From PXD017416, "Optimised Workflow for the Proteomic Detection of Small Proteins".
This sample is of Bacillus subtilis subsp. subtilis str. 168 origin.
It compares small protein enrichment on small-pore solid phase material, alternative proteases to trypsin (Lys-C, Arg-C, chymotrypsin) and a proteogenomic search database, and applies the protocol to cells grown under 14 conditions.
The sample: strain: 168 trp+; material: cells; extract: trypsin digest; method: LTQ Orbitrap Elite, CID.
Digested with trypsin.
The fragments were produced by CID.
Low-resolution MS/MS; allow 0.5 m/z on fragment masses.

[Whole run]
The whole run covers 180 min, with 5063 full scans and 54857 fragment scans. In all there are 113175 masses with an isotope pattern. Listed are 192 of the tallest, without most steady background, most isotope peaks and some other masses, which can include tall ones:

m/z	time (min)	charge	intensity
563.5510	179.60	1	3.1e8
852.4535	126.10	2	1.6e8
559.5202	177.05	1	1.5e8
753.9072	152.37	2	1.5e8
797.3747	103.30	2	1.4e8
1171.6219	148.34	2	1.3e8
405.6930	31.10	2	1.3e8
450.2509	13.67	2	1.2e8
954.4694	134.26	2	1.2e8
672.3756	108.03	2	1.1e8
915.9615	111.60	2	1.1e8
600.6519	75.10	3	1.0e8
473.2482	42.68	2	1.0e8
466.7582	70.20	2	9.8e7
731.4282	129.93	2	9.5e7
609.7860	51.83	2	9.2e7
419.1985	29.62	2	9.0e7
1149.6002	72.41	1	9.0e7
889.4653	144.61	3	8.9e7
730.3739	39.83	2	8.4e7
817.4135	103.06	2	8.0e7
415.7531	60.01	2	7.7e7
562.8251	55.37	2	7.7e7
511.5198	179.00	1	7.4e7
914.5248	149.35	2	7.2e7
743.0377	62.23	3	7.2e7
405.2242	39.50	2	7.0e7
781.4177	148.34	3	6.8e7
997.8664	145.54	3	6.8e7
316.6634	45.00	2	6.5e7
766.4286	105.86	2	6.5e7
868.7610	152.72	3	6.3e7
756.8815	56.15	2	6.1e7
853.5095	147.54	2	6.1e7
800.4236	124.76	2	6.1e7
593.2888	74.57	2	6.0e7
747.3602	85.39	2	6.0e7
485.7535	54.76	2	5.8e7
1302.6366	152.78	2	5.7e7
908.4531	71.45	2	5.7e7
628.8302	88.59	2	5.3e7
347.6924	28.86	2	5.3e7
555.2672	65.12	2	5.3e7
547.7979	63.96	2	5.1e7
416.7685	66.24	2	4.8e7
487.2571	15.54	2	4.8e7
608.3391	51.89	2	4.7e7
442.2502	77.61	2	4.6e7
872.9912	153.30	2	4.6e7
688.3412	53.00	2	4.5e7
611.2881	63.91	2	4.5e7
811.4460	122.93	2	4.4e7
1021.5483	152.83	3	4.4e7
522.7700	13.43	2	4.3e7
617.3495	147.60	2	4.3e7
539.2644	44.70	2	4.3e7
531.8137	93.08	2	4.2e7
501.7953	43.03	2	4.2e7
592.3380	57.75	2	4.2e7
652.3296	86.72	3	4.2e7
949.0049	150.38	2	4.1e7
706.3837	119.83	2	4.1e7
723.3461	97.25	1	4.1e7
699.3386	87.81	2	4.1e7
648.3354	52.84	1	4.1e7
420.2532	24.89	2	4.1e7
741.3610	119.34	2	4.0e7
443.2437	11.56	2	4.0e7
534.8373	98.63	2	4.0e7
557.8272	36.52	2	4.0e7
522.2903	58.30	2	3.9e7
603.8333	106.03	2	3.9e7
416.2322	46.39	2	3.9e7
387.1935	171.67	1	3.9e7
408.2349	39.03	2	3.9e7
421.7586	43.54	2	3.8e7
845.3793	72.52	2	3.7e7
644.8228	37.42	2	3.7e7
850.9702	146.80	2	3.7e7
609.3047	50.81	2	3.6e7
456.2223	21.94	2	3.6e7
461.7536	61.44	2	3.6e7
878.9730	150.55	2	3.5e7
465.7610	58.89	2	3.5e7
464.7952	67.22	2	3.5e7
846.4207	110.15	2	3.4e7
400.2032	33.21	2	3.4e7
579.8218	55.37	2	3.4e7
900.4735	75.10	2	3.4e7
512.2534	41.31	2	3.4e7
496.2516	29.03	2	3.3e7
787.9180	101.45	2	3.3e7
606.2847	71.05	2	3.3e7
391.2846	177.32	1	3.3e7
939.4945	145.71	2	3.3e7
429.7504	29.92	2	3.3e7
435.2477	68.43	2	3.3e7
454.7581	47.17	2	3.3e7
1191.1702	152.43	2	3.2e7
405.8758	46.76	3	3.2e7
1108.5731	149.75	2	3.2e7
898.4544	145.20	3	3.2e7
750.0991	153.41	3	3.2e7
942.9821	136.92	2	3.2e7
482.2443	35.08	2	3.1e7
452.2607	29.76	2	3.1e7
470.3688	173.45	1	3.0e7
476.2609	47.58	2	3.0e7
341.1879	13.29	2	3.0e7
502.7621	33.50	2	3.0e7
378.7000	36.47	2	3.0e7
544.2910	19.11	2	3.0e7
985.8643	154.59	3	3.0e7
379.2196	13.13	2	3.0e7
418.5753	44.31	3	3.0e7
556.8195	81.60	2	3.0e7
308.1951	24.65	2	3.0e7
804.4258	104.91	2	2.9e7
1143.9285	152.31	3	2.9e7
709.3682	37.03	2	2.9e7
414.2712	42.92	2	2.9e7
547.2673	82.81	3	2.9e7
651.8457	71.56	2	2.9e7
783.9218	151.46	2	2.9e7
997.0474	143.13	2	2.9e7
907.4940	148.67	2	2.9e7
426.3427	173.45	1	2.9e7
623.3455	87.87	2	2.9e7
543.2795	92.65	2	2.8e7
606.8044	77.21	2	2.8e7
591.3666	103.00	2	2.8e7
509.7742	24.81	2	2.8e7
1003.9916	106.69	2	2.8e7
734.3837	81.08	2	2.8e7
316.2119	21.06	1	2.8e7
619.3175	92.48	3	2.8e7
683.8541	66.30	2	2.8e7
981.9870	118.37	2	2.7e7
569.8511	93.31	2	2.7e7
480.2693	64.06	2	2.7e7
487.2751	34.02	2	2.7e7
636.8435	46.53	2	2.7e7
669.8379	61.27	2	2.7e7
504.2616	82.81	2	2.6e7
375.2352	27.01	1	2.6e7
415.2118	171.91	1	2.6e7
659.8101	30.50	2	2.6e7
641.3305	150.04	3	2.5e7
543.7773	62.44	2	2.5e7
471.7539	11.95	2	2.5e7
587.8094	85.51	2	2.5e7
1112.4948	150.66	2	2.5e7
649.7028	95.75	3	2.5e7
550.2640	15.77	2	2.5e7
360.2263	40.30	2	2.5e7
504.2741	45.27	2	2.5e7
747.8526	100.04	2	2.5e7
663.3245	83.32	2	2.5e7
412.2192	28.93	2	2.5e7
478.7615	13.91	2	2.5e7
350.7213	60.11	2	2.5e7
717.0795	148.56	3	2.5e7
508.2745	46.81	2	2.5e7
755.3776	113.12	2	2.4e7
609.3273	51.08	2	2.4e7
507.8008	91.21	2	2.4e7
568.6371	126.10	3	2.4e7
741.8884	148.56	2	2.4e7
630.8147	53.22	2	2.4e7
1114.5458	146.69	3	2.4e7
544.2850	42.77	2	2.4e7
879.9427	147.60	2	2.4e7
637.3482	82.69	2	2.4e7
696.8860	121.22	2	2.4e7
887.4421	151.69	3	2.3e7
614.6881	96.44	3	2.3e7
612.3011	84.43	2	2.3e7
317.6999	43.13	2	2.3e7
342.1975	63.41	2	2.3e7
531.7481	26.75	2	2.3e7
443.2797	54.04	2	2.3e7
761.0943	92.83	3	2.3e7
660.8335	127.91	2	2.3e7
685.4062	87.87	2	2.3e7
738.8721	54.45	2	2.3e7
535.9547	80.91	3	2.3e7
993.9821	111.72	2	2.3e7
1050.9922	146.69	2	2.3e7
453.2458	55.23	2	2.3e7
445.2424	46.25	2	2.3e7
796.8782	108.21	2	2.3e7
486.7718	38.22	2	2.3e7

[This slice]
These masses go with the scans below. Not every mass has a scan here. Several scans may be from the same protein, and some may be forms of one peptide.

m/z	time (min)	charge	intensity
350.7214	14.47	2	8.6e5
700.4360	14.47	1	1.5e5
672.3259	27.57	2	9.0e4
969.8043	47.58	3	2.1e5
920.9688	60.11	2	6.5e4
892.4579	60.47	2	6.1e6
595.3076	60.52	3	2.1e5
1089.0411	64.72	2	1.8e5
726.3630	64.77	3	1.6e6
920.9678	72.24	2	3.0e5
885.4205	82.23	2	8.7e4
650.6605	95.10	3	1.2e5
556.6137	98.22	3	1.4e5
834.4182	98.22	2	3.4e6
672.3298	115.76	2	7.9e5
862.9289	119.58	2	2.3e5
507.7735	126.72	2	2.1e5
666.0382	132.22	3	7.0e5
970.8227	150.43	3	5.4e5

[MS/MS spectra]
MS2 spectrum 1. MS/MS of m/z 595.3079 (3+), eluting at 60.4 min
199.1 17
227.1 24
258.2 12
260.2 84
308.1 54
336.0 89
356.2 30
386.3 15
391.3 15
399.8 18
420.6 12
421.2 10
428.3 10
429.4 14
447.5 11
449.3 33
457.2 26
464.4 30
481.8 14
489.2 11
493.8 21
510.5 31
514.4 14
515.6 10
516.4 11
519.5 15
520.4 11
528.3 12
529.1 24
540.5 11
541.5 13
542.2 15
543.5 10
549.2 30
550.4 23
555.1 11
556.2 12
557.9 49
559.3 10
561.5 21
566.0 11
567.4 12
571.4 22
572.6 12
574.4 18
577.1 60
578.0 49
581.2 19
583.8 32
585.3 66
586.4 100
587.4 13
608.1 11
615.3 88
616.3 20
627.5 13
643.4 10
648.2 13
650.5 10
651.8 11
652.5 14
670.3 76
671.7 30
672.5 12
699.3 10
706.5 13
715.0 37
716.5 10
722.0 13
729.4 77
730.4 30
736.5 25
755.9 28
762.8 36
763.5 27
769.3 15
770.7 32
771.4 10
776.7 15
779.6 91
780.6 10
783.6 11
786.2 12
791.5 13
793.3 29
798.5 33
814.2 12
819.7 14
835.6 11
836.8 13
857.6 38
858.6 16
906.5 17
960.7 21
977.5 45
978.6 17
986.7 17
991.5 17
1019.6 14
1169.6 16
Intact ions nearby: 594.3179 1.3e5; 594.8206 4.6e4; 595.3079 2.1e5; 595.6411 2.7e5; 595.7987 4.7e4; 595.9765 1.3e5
Sequence: LIETGGVQEQNPEELK [99%]
Identified fragments:
227.1,b(2)
260.2,y(2)
356.2,b(3)
399.8,b(8)++
457.2,b(4)
464.4,b(9)++
493.8,y(8)++
514.4,b(5)
528.3,b(10)++
557.9,y(9)++
585.3,b(11)++
615.3,y(5)
616.3,y(5) isotope
670.3,b(7)
715.0,y(13)++
729.4,y(6)
730.4,y(6) isotope
762.8,b(14)++
779.6,y(14)++
798.5,b(8)
857.6,y(7)
858.6,y(7) isotope
1169.6,b(11)

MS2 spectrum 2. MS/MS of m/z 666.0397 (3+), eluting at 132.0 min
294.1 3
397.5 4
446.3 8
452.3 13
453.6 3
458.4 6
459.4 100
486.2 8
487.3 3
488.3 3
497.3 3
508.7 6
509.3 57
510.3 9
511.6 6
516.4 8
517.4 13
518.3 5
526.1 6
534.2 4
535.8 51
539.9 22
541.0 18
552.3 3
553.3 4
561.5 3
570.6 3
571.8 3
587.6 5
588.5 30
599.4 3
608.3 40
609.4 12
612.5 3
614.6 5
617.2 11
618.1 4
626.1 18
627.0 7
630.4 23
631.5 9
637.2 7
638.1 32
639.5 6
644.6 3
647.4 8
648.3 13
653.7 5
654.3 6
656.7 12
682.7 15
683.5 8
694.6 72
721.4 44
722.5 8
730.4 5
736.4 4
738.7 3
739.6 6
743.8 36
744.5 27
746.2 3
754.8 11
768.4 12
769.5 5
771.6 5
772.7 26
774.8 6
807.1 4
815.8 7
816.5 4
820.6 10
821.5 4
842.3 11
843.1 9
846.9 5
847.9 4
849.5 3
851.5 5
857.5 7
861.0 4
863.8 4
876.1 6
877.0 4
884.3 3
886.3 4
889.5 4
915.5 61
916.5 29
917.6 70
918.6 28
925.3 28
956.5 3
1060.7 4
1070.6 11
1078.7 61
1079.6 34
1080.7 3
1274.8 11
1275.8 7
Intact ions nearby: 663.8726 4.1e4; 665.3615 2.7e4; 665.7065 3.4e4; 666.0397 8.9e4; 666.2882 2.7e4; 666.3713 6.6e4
Sequence: none found

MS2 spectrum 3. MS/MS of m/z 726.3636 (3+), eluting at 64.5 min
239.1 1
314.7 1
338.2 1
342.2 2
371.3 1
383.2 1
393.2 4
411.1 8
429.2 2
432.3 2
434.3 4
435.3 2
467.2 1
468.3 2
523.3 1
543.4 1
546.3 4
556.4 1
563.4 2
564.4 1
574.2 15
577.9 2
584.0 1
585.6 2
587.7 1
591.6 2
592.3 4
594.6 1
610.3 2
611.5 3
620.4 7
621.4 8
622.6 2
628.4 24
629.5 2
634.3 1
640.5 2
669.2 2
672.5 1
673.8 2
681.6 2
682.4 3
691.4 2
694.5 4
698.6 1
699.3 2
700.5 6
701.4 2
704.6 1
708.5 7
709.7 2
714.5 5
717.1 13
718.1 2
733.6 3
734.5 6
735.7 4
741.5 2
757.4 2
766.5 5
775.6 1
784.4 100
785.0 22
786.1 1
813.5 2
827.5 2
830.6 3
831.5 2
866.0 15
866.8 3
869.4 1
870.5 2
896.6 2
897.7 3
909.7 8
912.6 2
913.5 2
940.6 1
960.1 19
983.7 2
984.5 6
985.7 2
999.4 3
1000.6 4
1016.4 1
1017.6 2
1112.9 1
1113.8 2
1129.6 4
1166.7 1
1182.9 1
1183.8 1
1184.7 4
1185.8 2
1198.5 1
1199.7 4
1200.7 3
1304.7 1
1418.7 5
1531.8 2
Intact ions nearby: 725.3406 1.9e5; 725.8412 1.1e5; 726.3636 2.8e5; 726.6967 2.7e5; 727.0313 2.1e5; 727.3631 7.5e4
Sequence: EETSYPASAAGDKEIPVTGVR [99%]
Identified fragments:
342.2,b(3)-H2O
429.2,b(4)-H2O
592.3,b(5)-H2O
621.4,y(12)++
628.4,y(6)
629.5,y(6) isotope
700.5,y(14)++
784.4,y(16)++
866.0,y(17)++
909.7,y(18)++
960.1,y(19)++
1418.7,b(14)-H2O

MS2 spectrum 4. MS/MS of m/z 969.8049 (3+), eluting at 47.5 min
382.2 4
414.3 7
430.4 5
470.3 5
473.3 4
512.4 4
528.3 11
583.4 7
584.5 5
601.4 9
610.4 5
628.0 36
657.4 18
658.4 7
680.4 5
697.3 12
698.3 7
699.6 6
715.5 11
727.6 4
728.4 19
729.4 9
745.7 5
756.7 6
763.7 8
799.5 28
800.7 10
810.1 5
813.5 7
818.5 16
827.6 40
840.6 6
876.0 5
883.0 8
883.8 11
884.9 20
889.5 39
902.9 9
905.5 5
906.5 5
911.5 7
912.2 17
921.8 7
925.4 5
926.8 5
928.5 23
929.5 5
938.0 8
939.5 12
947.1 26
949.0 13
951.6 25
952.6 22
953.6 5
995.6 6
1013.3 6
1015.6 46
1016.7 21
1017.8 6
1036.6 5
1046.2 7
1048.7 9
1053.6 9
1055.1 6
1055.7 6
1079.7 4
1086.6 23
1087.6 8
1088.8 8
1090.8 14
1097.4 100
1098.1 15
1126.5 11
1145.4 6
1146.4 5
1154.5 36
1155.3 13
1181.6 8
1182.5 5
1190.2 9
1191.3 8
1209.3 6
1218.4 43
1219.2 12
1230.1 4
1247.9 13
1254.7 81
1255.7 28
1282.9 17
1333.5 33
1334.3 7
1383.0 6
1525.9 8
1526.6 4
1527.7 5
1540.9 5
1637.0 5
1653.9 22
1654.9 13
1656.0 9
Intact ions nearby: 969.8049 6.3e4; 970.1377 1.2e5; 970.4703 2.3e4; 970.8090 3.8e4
Sequence: IETEGANPAEQKQEQPAASEAAENPVAK [99%]
Identified fragments:
414.3,y(4)
473.3,b(4)
528.3,y(5)
583.4,b(6)-H2O
601.4,b(6)
628.0,y(13)++
657.4,y(6)
658.4,y(6) isotope
715.5,b(7)
728.4,y(7)
729.4,y(7) isotope
756.7,y(15)++
799.5,y(8)
800.7,y(8) isotope
818.5,b(15)-H2O++
827.6,b(15)++
884.9,y(17)++
889.5,y(26)+++
928.5,y(9)
929.5,y(9) isotope
938.0,b(18)-H2O++
939.5,y(18)-H2O++
947.1,b(18)++
1015.6,y(10)
1016.7,y(10) isotope
1048.7,y(20)++
1055.1,b(20)++
1086.6,y(11)
1087.6,y(11) isotope
1090.8,b(21)++
1097.4,y(21)++
1126.5,b(22)++
1154.5,y(22)++
1218.4,y(24)++
1247.9,b(24)++
1254.7,y(13)
1255.7,y(13) isotope
1282.9,y(25)++
1333.5,y(26)++
1525.9,b(14)
1653.9,b(15)
1654.9,b(15) isotope

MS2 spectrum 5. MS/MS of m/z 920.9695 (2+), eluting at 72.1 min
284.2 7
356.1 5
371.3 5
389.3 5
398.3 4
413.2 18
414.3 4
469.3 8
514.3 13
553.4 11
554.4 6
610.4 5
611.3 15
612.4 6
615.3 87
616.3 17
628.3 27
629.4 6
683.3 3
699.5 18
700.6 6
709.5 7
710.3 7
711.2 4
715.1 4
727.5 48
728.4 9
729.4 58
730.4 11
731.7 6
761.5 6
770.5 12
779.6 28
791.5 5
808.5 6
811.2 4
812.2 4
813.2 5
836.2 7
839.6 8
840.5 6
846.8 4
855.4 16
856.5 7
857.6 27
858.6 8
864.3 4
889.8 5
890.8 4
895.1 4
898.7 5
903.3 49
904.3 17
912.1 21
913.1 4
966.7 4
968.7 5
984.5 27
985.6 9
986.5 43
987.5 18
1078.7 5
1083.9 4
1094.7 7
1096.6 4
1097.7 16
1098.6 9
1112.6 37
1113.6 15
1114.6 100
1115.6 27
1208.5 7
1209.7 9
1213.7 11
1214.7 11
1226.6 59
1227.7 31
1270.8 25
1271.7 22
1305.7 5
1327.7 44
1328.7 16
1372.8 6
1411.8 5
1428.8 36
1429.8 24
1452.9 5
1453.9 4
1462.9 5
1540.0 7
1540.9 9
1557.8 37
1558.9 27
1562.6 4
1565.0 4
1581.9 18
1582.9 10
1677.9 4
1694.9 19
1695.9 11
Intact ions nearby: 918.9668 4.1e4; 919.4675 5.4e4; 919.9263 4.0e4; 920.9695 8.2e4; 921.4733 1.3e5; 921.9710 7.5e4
Relative to scan 1, this peptide measures about 57.02 Da heavier. Recurring here: scan 1's y(5), y(6), y(7) and y(14)++. Moved by the same mass: scan 1's b(2) to 284.2, b(3) to 413.2, b(4) to 514.3, b(7) to 727.5, b(8) to 855.4.
Sequence: (cam)-LIETGGVQEQNPEELK [70%]; anything else [30%]
Identified fragments:
284.2,b(2)
371.3,y(3)-H2O
389.3,y(3)
413.2,b(3)
414.3,b(3) isotope
514.3,b(4)
553.4,b(5)-H2O
610.4,b(6)-H2O
611.3,b(6)-NH3
612.4,b(6)-NH3 isotope
615.3,y(5)
616.3,y(5) isotope
628.3,b(6)
629.4,b(6) isotope
699.5,a(7)
709.5,b(7)-H2O
727.5,b(7)
728.4,b(7) isotope
729.4,y(6)
730.4,y(6) isotope
770.5,y(14)-H2O++
779.6,y(14)++
836.2,y(15)++
855.4,b(8)
856.5,b(8) isotope
857.6,y(7)
858.6,y(7) isotope
912.1,precursor-H2O++
966.7,b(9)-H2O
984.5,b(9)
985.6,b(9) isotope
986.5,y(8)
987.5,y(8) isotope
1094.7,b(10)-H2O
1096.6,y(9)-H2O
1112.6,b(10)
1113.6,b(10) isotope
1114.6,y(9)
1115.6,y(9) isotope
1209.7,b(11)-NH3
1213.7,y(10)
1214.7,y(10) isotope
1226.6,b(11)
1227.7,b(11) isotope
1270.8,y(11)
1271.7,y(11) isotope
1305.7,b(12)-H2O
1327.7,y(12)
1328.7,y(12) isotope
1411.8,y(13)-NH3
1428.8,y(13)
1429.8,y(13) isotope
1452.9,b(13)
1453.9,b(13) isotope
1557.8,y(14)
1558.9,y(14) isotope
1581.9,b(14)
1582.9,b(14) isotope
1677.9,b(15)-NH3
1694.9,b(15)
1695.9,b(15) isotope

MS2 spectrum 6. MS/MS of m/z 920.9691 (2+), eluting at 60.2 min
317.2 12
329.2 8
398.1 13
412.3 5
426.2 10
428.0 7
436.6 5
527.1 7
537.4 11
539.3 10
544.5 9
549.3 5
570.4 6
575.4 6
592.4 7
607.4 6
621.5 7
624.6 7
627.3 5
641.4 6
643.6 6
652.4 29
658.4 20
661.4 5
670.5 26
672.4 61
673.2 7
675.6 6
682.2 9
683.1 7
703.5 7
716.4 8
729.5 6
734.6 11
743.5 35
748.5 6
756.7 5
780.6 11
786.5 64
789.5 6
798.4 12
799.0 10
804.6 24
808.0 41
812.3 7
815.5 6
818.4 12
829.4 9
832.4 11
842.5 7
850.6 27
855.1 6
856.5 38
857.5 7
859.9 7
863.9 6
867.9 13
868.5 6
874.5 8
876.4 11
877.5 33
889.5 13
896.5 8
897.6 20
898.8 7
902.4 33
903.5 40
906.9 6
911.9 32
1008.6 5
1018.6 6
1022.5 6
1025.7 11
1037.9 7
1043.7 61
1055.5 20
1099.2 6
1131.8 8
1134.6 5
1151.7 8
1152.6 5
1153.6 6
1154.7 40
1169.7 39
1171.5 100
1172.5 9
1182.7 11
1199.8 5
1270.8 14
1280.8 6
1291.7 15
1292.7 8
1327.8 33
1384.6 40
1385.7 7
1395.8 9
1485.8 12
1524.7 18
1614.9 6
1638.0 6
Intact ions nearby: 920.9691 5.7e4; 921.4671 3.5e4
Sequence: unassigned

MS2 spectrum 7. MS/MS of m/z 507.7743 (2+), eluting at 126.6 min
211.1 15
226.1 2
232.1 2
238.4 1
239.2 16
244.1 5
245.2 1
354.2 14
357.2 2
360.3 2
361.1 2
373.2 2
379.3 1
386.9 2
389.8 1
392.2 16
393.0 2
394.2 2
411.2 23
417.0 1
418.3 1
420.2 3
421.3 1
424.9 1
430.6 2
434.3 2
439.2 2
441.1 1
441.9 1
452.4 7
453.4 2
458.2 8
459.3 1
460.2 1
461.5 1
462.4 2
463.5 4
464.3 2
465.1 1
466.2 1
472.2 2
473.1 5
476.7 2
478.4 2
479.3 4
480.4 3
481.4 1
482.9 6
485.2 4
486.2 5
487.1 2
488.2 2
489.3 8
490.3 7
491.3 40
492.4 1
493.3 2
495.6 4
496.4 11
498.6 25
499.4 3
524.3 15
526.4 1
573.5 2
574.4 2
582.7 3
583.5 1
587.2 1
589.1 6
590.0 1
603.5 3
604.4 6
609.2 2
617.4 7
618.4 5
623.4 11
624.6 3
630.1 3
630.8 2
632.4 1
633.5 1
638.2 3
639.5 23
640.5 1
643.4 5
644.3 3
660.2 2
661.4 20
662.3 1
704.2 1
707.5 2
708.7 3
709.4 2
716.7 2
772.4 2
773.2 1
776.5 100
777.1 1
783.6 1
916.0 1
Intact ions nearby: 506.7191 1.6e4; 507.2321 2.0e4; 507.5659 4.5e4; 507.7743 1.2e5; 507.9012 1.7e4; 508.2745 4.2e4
Sequence: unknown

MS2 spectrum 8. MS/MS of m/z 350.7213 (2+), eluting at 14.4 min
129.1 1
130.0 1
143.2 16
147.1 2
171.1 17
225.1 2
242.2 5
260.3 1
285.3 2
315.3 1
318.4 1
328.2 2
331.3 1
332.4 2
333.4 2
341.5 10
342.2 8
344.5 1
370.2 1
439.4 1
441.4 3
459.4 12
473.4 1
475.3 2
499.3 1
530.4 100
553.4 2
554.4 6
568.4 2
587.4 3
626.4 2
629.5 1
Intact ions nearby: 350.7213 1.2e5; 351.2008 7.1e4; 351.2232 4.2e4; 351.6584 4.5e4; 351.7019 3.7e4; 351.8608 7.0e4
Sequence: AVAQALK [99%]
Identified fragments:
143.2,a(2)
147.1,y(1)
171.1,b(2)
341.5,precursor-H2O++
459.4,y(4)
530.4,y(5)
554.4,b(6)

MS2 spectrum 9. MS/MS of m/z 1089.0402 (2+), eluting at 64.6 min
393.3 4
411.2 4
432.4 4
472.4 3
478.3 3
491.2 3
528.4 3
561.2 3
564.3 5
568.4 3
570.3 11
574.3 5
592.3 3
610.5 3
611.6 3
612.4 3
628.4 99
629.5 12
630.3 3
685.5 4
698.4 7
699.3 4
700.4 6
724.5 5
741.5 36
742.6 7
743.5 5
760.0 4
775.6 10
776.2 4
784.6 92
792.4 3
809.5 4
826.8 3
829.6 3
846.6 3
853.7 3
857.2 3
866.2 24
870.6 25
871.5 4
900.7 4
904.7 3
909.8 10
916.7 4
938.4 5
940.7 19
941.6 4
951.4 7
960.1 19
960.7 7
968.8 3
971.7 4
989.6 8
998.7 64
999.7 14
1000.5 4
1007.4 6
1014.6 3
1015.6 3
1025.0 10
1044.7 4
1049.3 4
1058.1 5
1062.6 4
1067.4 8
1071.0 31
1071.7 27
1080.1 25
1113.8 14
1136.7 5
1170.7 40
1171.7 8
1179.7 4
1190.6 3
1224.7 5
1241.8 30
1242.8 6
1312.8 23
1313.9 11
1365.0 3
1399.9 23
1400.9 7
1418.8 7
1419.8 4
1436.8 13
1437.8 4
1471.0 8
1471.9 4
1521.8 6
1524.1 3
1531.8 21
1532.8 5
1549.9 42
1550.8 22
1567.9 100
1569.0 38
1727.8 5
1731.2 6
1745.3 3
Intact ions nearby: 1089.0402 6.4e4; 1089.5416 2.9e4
Same neutral mass as scan 3, at another charge and at about the same time. Shared peaks include that scan's y(6), y(14)++, y(16)++, y(17)++, y(18)++ and y(19)++.
Sequence: EETSYPASAAGDKEIPVTGVR [99%]
Identified fragments:
432.4,y(4)
592.3,b(5)-H2O
628.4,y(6)
629.5,y(6) isotope
700.4,y(14)++
724.5,y(7)-NH3
741.5,y(7)
742.6,y(7) isotope
775.6,b(15)++ or y(16)-H2O++
784.6,y(16)++
866.2,y(17)++
870.6,y(8)
871.5,y(8) isotope
909.8,y(18)++
960.1,y(19)++
989.6,b(10)-H2O
998.7,y(9)
999.7,y(9) isotope
1007.4,b(10)
1025.0,y(20)++
1080.1,precursor-H2O++
1113.8,y(10)
1170.7,y(11)
1171.7,y(11) isotope
1224.7,y(12)-NH3
1241.8,y(12)
1242.8,y(12) isotope
1312.8,y(13)
1313.9,y(13) isotope
1399.9,y(14)
1400.9,y(14) isotope
1436.8,b(14)
1437.8,b(14) isotope
1471.0,y(15)
1471.9,y(15) isotope
1521.8,a(15)
1531.8,b(15)-H2O
1549.9,b(15)
1550.8,b(15) isotope
1567.9,y(16)
1569.0,y(16) isotope
1727.8,b(17)-H2O

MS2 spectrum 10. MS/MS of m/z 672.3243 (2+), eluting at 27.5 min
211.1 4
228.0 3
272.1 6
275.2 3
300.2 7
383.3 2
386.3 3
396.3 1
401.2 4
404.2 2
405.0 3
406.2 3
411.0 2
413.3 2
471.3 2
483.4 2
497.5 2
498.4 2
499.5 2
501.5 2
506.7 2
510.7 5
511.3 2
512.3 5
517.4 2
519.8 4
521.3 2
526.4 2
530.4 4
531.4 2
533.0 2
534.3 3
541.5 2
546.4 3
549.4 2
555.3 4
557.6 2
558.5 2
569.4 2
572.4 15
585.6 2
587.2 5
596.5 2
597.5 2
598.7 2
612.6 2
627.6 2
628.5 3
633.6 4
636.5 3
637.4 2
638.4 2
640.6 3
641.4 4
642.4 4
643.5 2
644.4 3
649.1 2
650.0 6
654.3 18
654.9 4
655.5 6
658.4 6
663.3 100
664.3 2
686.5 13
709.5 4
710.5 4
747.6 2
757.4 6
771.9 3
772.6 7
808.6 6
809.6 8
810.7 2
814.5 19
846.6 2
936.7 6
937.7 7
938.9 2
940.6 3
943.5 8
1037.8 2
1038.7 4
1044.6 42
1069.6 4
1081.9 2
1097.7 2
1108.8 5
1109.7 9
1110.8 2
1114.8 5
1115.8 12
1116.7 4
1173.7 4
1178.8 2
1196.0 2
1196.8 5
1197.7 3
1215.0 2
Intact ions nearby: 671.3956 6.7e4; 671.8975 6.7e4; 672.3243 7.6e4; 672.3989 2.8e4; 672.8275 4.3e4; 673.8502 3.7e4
Sequence: (cam)-IETEGANPAEQK [80%]; anything else [20%]
Identified fragments:
275.2,y(2)
300.2,b(2)
383.3,b(3)-H2O
386.3,y(3)-H2O
401.2,b(3)
404.2,y(3)
512.3,b(4)-H2O
530.4,b(4)
531.4,b(4) isotope
569.4,b(5)-H2O
572.4,y(5)
658.4,b(6)
663.3,precursor-H2O++
686.5,y(6)
757.4,y(7)
814.5,y(8)
940.6,b(9)
943.5,y(9)
1044.6,y(10)
1069.6,b(10)

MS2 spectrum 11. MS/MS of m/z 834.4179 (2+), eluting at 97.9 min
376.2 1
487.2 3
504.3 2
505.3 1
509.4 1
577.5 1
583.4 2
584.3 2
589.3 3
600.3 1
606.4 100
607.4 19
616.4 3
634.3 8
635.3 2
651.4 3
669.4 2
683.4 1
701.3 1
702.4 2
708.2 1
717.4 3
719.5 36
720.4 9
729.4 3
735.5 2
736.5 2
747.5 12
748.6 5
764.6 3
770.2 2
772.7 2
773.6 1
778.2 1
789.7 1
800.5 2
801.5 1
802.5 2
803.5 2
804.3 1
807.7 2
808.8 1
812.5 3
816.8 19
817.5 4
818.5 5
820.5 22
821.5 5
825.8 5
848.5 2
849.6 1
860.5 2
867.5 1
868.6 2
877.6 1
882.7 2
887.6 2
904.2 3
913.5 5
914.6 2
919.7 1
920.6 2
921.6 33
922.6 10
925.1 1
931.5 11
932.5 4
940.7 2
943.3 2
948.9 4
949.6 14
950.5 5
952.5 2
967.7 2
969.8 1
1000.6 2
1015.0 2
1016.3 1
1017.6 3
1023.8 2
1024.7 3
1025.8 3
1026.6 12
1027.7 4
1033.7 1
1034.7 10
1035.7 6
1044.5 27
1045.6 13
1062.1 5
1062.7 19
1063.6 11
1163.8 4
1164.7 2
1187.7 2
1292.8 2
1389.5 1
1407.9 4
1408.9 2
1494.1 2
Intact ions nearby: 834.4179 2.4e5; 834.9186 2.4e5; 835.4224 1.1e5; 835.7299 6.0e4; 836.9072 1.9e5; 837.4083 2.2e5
Sequence: FIDEEITTLPNGYR [99%]
Identified fragments:
589.3,y(5)-NH3
606.4,y(5)
607.4,y(5) isotope
616.4,b(5)-H2O
634.3,b(5)
635.3,b(5) isotope
702.4,y(6)-NH3
719.5,y(6)
720.4,y(6) isotope
729.4,b(6)-H2O
747.5,b(6)
748.6,b(6) isotope
820.5,y(7)
821.5,y(7) isotope
848.5,b(7)
849.6,b(7) isotope
921.6,y(8)
922.6,y(8) isotope
931.5,b(8)-H2O
932.5,b(8)-H2O isotope
949.6,b(8)
950.5,b(8) isotope
1017.6,y(9)-NH3
1034.7,y(9)
1035.7,y(9) isotope
1044.5,b(9)-H2O
1045.6,b(9)-H2O isotope
1062.7,b(9)
1063.6,b(9) isotope
1163.8,y(10)
1164.7,y(10) isotope
1292.8,y(11)

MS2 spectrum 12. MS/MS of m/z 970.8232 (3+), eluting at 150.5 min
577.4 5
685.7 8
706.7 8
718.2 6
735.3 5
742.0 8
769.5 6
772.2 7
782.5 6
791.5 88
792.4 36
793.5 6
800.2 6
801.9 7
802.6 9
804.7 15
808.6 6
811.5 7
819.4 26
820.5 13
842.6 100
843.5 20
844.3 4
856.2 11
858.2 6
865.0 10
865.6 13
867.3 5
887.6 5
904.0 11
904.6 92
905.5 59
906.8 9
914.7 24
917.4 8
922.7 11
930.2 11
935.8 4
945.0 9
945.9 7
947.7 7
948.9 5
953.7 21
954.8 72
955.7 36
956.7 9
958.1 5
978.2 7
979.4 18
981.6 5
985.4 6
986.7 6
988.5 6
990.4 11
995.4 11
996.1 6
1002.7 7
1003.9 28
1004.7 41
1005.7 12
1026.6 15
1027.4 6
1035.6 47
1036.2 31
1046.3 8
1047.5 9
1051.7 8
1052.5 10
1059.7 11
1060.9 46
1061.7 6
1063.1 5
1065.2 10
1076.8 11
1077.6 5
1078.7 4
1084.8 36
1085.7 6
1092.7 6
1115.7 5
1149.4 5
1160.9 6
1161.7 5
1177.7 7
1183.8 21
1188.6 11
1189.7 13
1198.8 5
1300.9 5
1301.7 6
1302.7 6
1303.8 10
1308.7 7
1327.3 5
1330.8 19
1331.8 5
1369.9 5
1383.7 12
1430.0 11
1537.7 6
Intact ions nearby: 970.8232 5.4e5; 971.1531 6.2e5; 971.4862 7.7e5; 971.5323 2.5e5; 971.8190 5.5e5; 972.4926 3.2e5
Sequence: LPSNFFIWATMNNADQGVLPLDTAFK [90%]
Identified fragments:
791.5,y(7)
792.4,y(7) isotope
804.7,b(14)++
819.4,b(7)
820.5,b(7) isotope
887.6,y(8)-NH3
904.6,y(8)
905.5,y(8) isotope
953.7,y(18)++
954.8,b(17)++
995.4,b(18)-H2O++
1003.9,y(9) or b(18)++
1051.7,b(19)-H2O++
1059.7,b(9)-NH3
1060.9,b(19)++ or y(10)
1076.8,b(9)
1177.7,b(10)
1188.6,y(11)
1303.8,y(12)
1308.7,b(11)

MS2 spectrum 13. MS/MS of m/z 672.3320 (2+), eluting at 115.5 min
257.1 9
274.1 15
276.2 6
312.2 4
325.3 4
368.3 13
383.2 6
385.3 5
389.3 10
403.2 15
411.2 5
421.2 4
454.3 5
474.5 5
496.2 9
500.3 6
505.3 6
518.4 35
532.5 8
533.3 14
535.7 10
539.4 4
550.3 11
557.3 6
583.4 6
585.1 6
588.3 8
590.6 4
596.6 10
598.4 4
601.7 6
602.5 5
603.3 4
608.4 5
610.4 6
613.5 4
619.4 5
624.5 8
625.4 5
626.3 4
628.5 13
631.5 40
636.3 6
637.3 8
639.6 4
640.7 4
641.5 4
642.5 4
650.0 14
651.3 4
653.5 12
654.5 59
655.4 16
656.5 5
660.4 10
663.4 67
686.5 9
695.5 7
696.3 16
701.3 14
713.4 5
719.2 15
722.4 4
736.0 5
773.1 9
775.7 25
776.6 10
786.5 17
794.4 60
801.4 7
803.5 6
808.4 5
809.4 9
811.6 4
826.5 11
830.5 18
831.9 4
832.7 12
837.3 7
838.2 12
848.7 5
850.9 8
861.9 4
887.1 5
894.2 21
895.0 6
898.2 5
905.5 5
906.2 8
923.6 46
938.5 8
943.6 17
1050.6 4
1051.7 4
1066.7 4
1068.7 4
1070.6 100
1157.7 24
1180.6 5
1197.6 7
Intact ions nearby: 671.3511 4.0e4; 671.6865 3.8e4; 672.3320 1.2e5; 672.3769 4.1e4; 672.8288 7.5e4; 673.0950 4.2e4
Sequence: WSFEYLELEK [99%]
Identified fragments:
274.1,b(2)
276.2,y(2)
389.3,y(3)
403.2,b(3)-H2O
500.3,y(4)-H2O
518.4,y(4)
533.3,b(4)-NH3
550.3,b(4)
631.5,y(5)
663.4,precursor-H2O++
713.4,b(5)
794.4,y(6)
808.4,b(6)-H2O
826.5,b(6)
905.5,y(7)-H2O
923.6,y(7)
1050.6,b(8)-H2O
1068.7,b(8)
1070.6,y(8)
1157.7,y(9)
1197.6,b(9)

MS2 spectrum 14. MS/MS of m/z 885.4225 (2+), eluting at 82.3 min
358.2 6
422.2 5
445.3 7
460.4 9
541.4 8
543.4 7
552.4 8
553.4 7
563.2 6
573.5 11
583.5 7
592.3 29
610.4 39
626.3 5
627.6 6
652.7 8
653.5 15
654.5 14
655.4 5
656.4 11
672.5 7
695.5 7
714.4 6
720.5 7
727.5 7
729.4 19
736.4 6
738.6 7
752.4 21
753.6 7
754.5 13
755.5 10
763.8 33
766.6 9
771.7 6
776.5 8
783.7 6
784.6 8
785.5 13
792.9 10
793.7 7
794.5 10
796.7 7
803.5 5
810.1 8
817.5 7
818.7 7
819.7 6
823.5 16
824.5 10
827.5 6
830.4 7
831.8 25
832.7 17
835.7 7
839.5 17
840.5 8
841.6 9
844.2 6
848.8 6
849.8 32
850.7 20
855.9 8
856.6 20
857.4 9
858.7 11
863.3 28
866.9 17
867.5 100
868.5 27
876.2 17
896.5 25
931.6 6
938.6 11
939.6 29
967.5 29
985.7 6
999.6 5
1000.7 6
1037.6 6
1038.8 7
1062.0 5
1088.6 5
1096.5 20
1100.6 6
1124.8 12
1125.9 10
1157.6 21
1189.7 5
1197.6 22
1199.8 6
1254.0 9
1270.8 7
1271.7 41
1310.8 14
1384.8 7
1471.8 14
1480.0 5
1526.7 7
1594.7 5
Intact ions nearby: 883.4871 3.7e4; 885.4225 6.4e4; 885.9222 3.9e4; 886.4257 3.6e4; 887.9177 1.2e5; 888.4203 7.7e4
Sequence: IGAFALTEAGSGSDAGSMK [99%]
Identified fragments:
422.2,y(4)
460.4,b(5)
573.5,b(6)
695.5,y(7)
752.4,y(8)
753.6,y(8) isotope
785.5,b(8)-H2O
803.5,b(8)
839.5,y(9)
840.5,y(9) isotope
856.6,b(9)-H2O
896.5,y(10)
931.6,b(10)
967.5,y(11)
1000.7,b(11)-H2O
1096.5,y(12)
1197.6,y(13)
1310.8,y(14)

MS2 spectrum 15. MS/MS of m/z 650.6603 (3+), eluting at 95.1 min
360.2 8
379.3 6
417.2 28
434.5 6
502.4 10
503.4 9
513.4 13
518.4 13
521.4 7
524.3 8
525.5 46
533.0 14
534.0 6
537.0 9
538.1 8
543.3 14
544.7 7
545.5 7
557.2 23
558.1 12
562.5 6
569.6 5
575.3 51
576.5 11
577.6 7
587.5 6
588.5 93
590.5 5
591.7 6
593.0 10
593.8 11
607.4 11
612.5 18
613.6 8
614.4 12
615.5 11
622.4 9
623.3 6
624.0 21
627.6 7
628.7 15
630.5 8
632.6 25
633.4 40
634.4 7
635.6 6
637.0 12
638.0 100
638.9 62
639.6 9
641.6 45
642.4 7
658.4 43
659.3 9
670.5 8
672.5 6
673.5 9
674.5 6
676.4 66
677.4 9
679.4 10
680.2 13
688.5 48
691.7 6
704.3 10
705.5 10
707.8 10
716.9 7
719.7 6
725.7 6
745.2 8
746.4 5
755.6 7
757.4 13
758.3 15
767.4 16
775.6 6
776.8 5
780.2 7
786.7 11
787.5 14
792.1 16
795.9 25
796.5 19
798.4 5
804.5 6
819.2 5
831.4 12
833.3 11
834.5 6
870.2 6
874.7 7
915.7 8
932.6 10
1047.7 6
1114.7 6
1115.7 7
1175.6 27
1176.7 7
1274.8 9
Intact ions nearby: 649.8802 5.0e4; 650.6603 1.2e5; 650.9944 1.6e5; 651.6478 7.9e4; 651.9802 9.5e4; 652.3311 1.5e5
Sequence: (+26)-LAGEHGIDLDQVTGTGAGGR [70%]; anything else [30%]
Identified fragments:
360.2,y(4)
417.2,y(5)
518.4,y(6)
524.3,b(10)++
575.3,y(7)
576.5,y(7) isotope
588.5,b(11)++
624.0,y(13)++
638.0,b(12)++
658.4,y(8)-H2O
659.3,y(8)-H2O isotope
676.4,y(8)
677.4,y(8) isotope
679.4,b(13)-H2O++
688.5,b(13)++
704.3,b(7)
716.9,b(14)++
757.4,y(9)-H2O
758.3,y(9)-NH3 or b(15)-H2O++
767.4,b(15)++
775.6,y(9)
795.9,b(16)++
831.4,b(17)++
932.6,b(9)
1047.7,b(10)
1175.6,b(11)
1176.7,b(11) isotope
1274.8,b(12)

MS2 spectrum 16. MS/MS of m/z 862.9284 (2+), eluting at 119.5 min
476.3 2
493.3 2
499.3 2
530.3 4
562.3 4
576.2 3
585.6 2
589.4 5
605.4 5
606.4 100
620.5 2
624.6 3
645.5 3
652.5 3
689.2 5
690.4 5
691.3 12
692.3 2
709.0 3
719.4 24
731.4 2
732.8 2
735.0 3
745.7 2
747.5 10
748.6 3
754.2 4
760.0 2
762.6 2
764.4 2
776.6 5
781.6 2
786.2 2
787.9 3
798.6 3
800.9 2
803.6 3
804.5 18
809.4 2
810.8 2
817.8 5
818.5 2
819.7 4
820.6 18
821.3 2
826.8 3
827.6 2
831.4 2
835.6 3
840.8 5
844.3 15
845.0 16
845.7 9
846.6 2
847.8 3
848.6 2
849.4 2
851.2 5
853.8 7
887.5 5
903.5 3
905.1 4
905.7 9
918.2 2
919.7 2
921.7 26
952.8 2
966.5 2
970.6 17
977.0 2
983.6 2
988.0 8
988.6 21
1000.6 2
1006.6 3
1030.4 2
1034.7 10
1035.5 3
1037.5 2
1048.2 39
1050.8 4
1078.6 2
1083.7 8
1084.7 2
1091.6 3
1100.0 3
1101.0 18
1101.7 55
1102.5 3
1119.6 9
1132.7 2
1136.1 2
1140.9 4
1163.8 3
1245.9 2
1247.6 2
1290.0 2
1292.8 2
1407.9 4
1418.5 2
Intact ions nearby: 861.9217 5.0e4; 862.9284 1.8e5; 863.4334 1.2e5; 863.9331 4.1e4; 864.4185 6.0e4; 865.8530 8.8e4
Against scan 11, the neutral mass is about 57.02 Da heavier. Shared peaks include scan 11's y(5), y(6), y(7), y(8), y(9), y(10) and y(11). Shifted by that mass: scan 11's b(5) to 691.3, b(6) to 804.5, b(7) to 905.7, b(8) to 1006.6, b(9) to 1119.6.
Sequence: (cam)-FIDEEITTLPNGYR [70%]; anything else [30%]
Identified fragments:
562.3,b(4)
589.4,y(5)-NH3
606.4,y(5)
691.3,b(5)
692.3,b(5) isotope
719.4,y(6)
803.6,y(7)-NH3
804.5,b(6)
820.6,y(7)
887.5,b(7)-H2O
903.5,y(8)-H2O
905.7,b(7)
921.7,y(8)
988.6,b(8)-H2O
1006.6,b(8)
1034.7,y(9)
1101.7,b(9)-H2O
1119.6,b(9)
1163.8,y(10)
1292.8,y(11)
1407.9,y(12)

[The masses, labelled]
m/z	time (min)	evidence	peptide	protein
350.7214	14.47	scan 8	AVAQALK	bfmBB
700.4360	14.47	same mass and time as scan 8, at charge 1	AVAQALK	bfmBB
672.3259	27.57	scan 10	(cam)-IETEGANPAEQK (uncertain)	bfmBB, if the peptide is right
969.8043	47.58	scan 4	IETEGANPAEQKQEQPAASEAAENPVAK	bfmBB
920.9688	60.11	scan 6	no label	-
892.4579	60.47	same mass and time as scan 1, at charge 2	LIETGGVQEQNPEELK	bfmBB
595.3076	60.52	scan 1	LIETGGVQEQNPEELK	bfmBB
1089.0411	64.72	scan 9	EETSYPASAAGDKEIPVTGVR	bfmBB
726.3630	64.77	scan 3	EETSYPASAAGDKEIPVTGVR	bfmBB
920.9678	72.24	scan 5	(cam)-LIETGGVQEQNPEELK (uncertain)	bfmBB, if the peptide is right
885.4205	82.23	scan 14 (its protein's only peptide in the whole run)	IGAFALTEAGSGSDAGSMK	acdA (rests on one peptide)
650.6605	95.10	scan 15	(+26)-LAGEHGIDLDQVTGTGAGGR (uncertain)	bfmBB, if the peptide is right
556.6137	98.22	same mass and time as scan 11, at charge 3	FIDEEITTLPNGYR	ywbC
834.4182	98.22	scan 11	FIDEEITTLPNGYR	ywbC
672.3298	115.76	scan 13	WSFEYLELEK	ydiS
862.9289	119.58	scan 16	(cam)-FIDEEITTLPNGYR (uncertain)	ywbC, if the peptide is right
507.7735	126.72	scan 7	no label	-
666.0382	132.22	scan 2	no label	-
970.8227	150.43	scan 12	LPSNFFIWATMNNADQGVLPLDTAFK	ydiS

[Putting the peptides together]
- Scans 1, 3, 4, 8 and 9: 4 peptides of Lipoamide acyltransferase component of branched-chain alpha-keto acid dehydrogenase complex (bfmBB, P37942). These scans cover residues 77-104, 152-167, 183-203 and 259-265 of its 424 residues. Scans 5, 10 and 15 may belong here too.
- Scans 12 and 13: 2 peptides of Type II restriction enzyme BsuMI component YdiS (ydiS, O34885). These scans cover residues 193-218 and 221-230 of its 343 residues.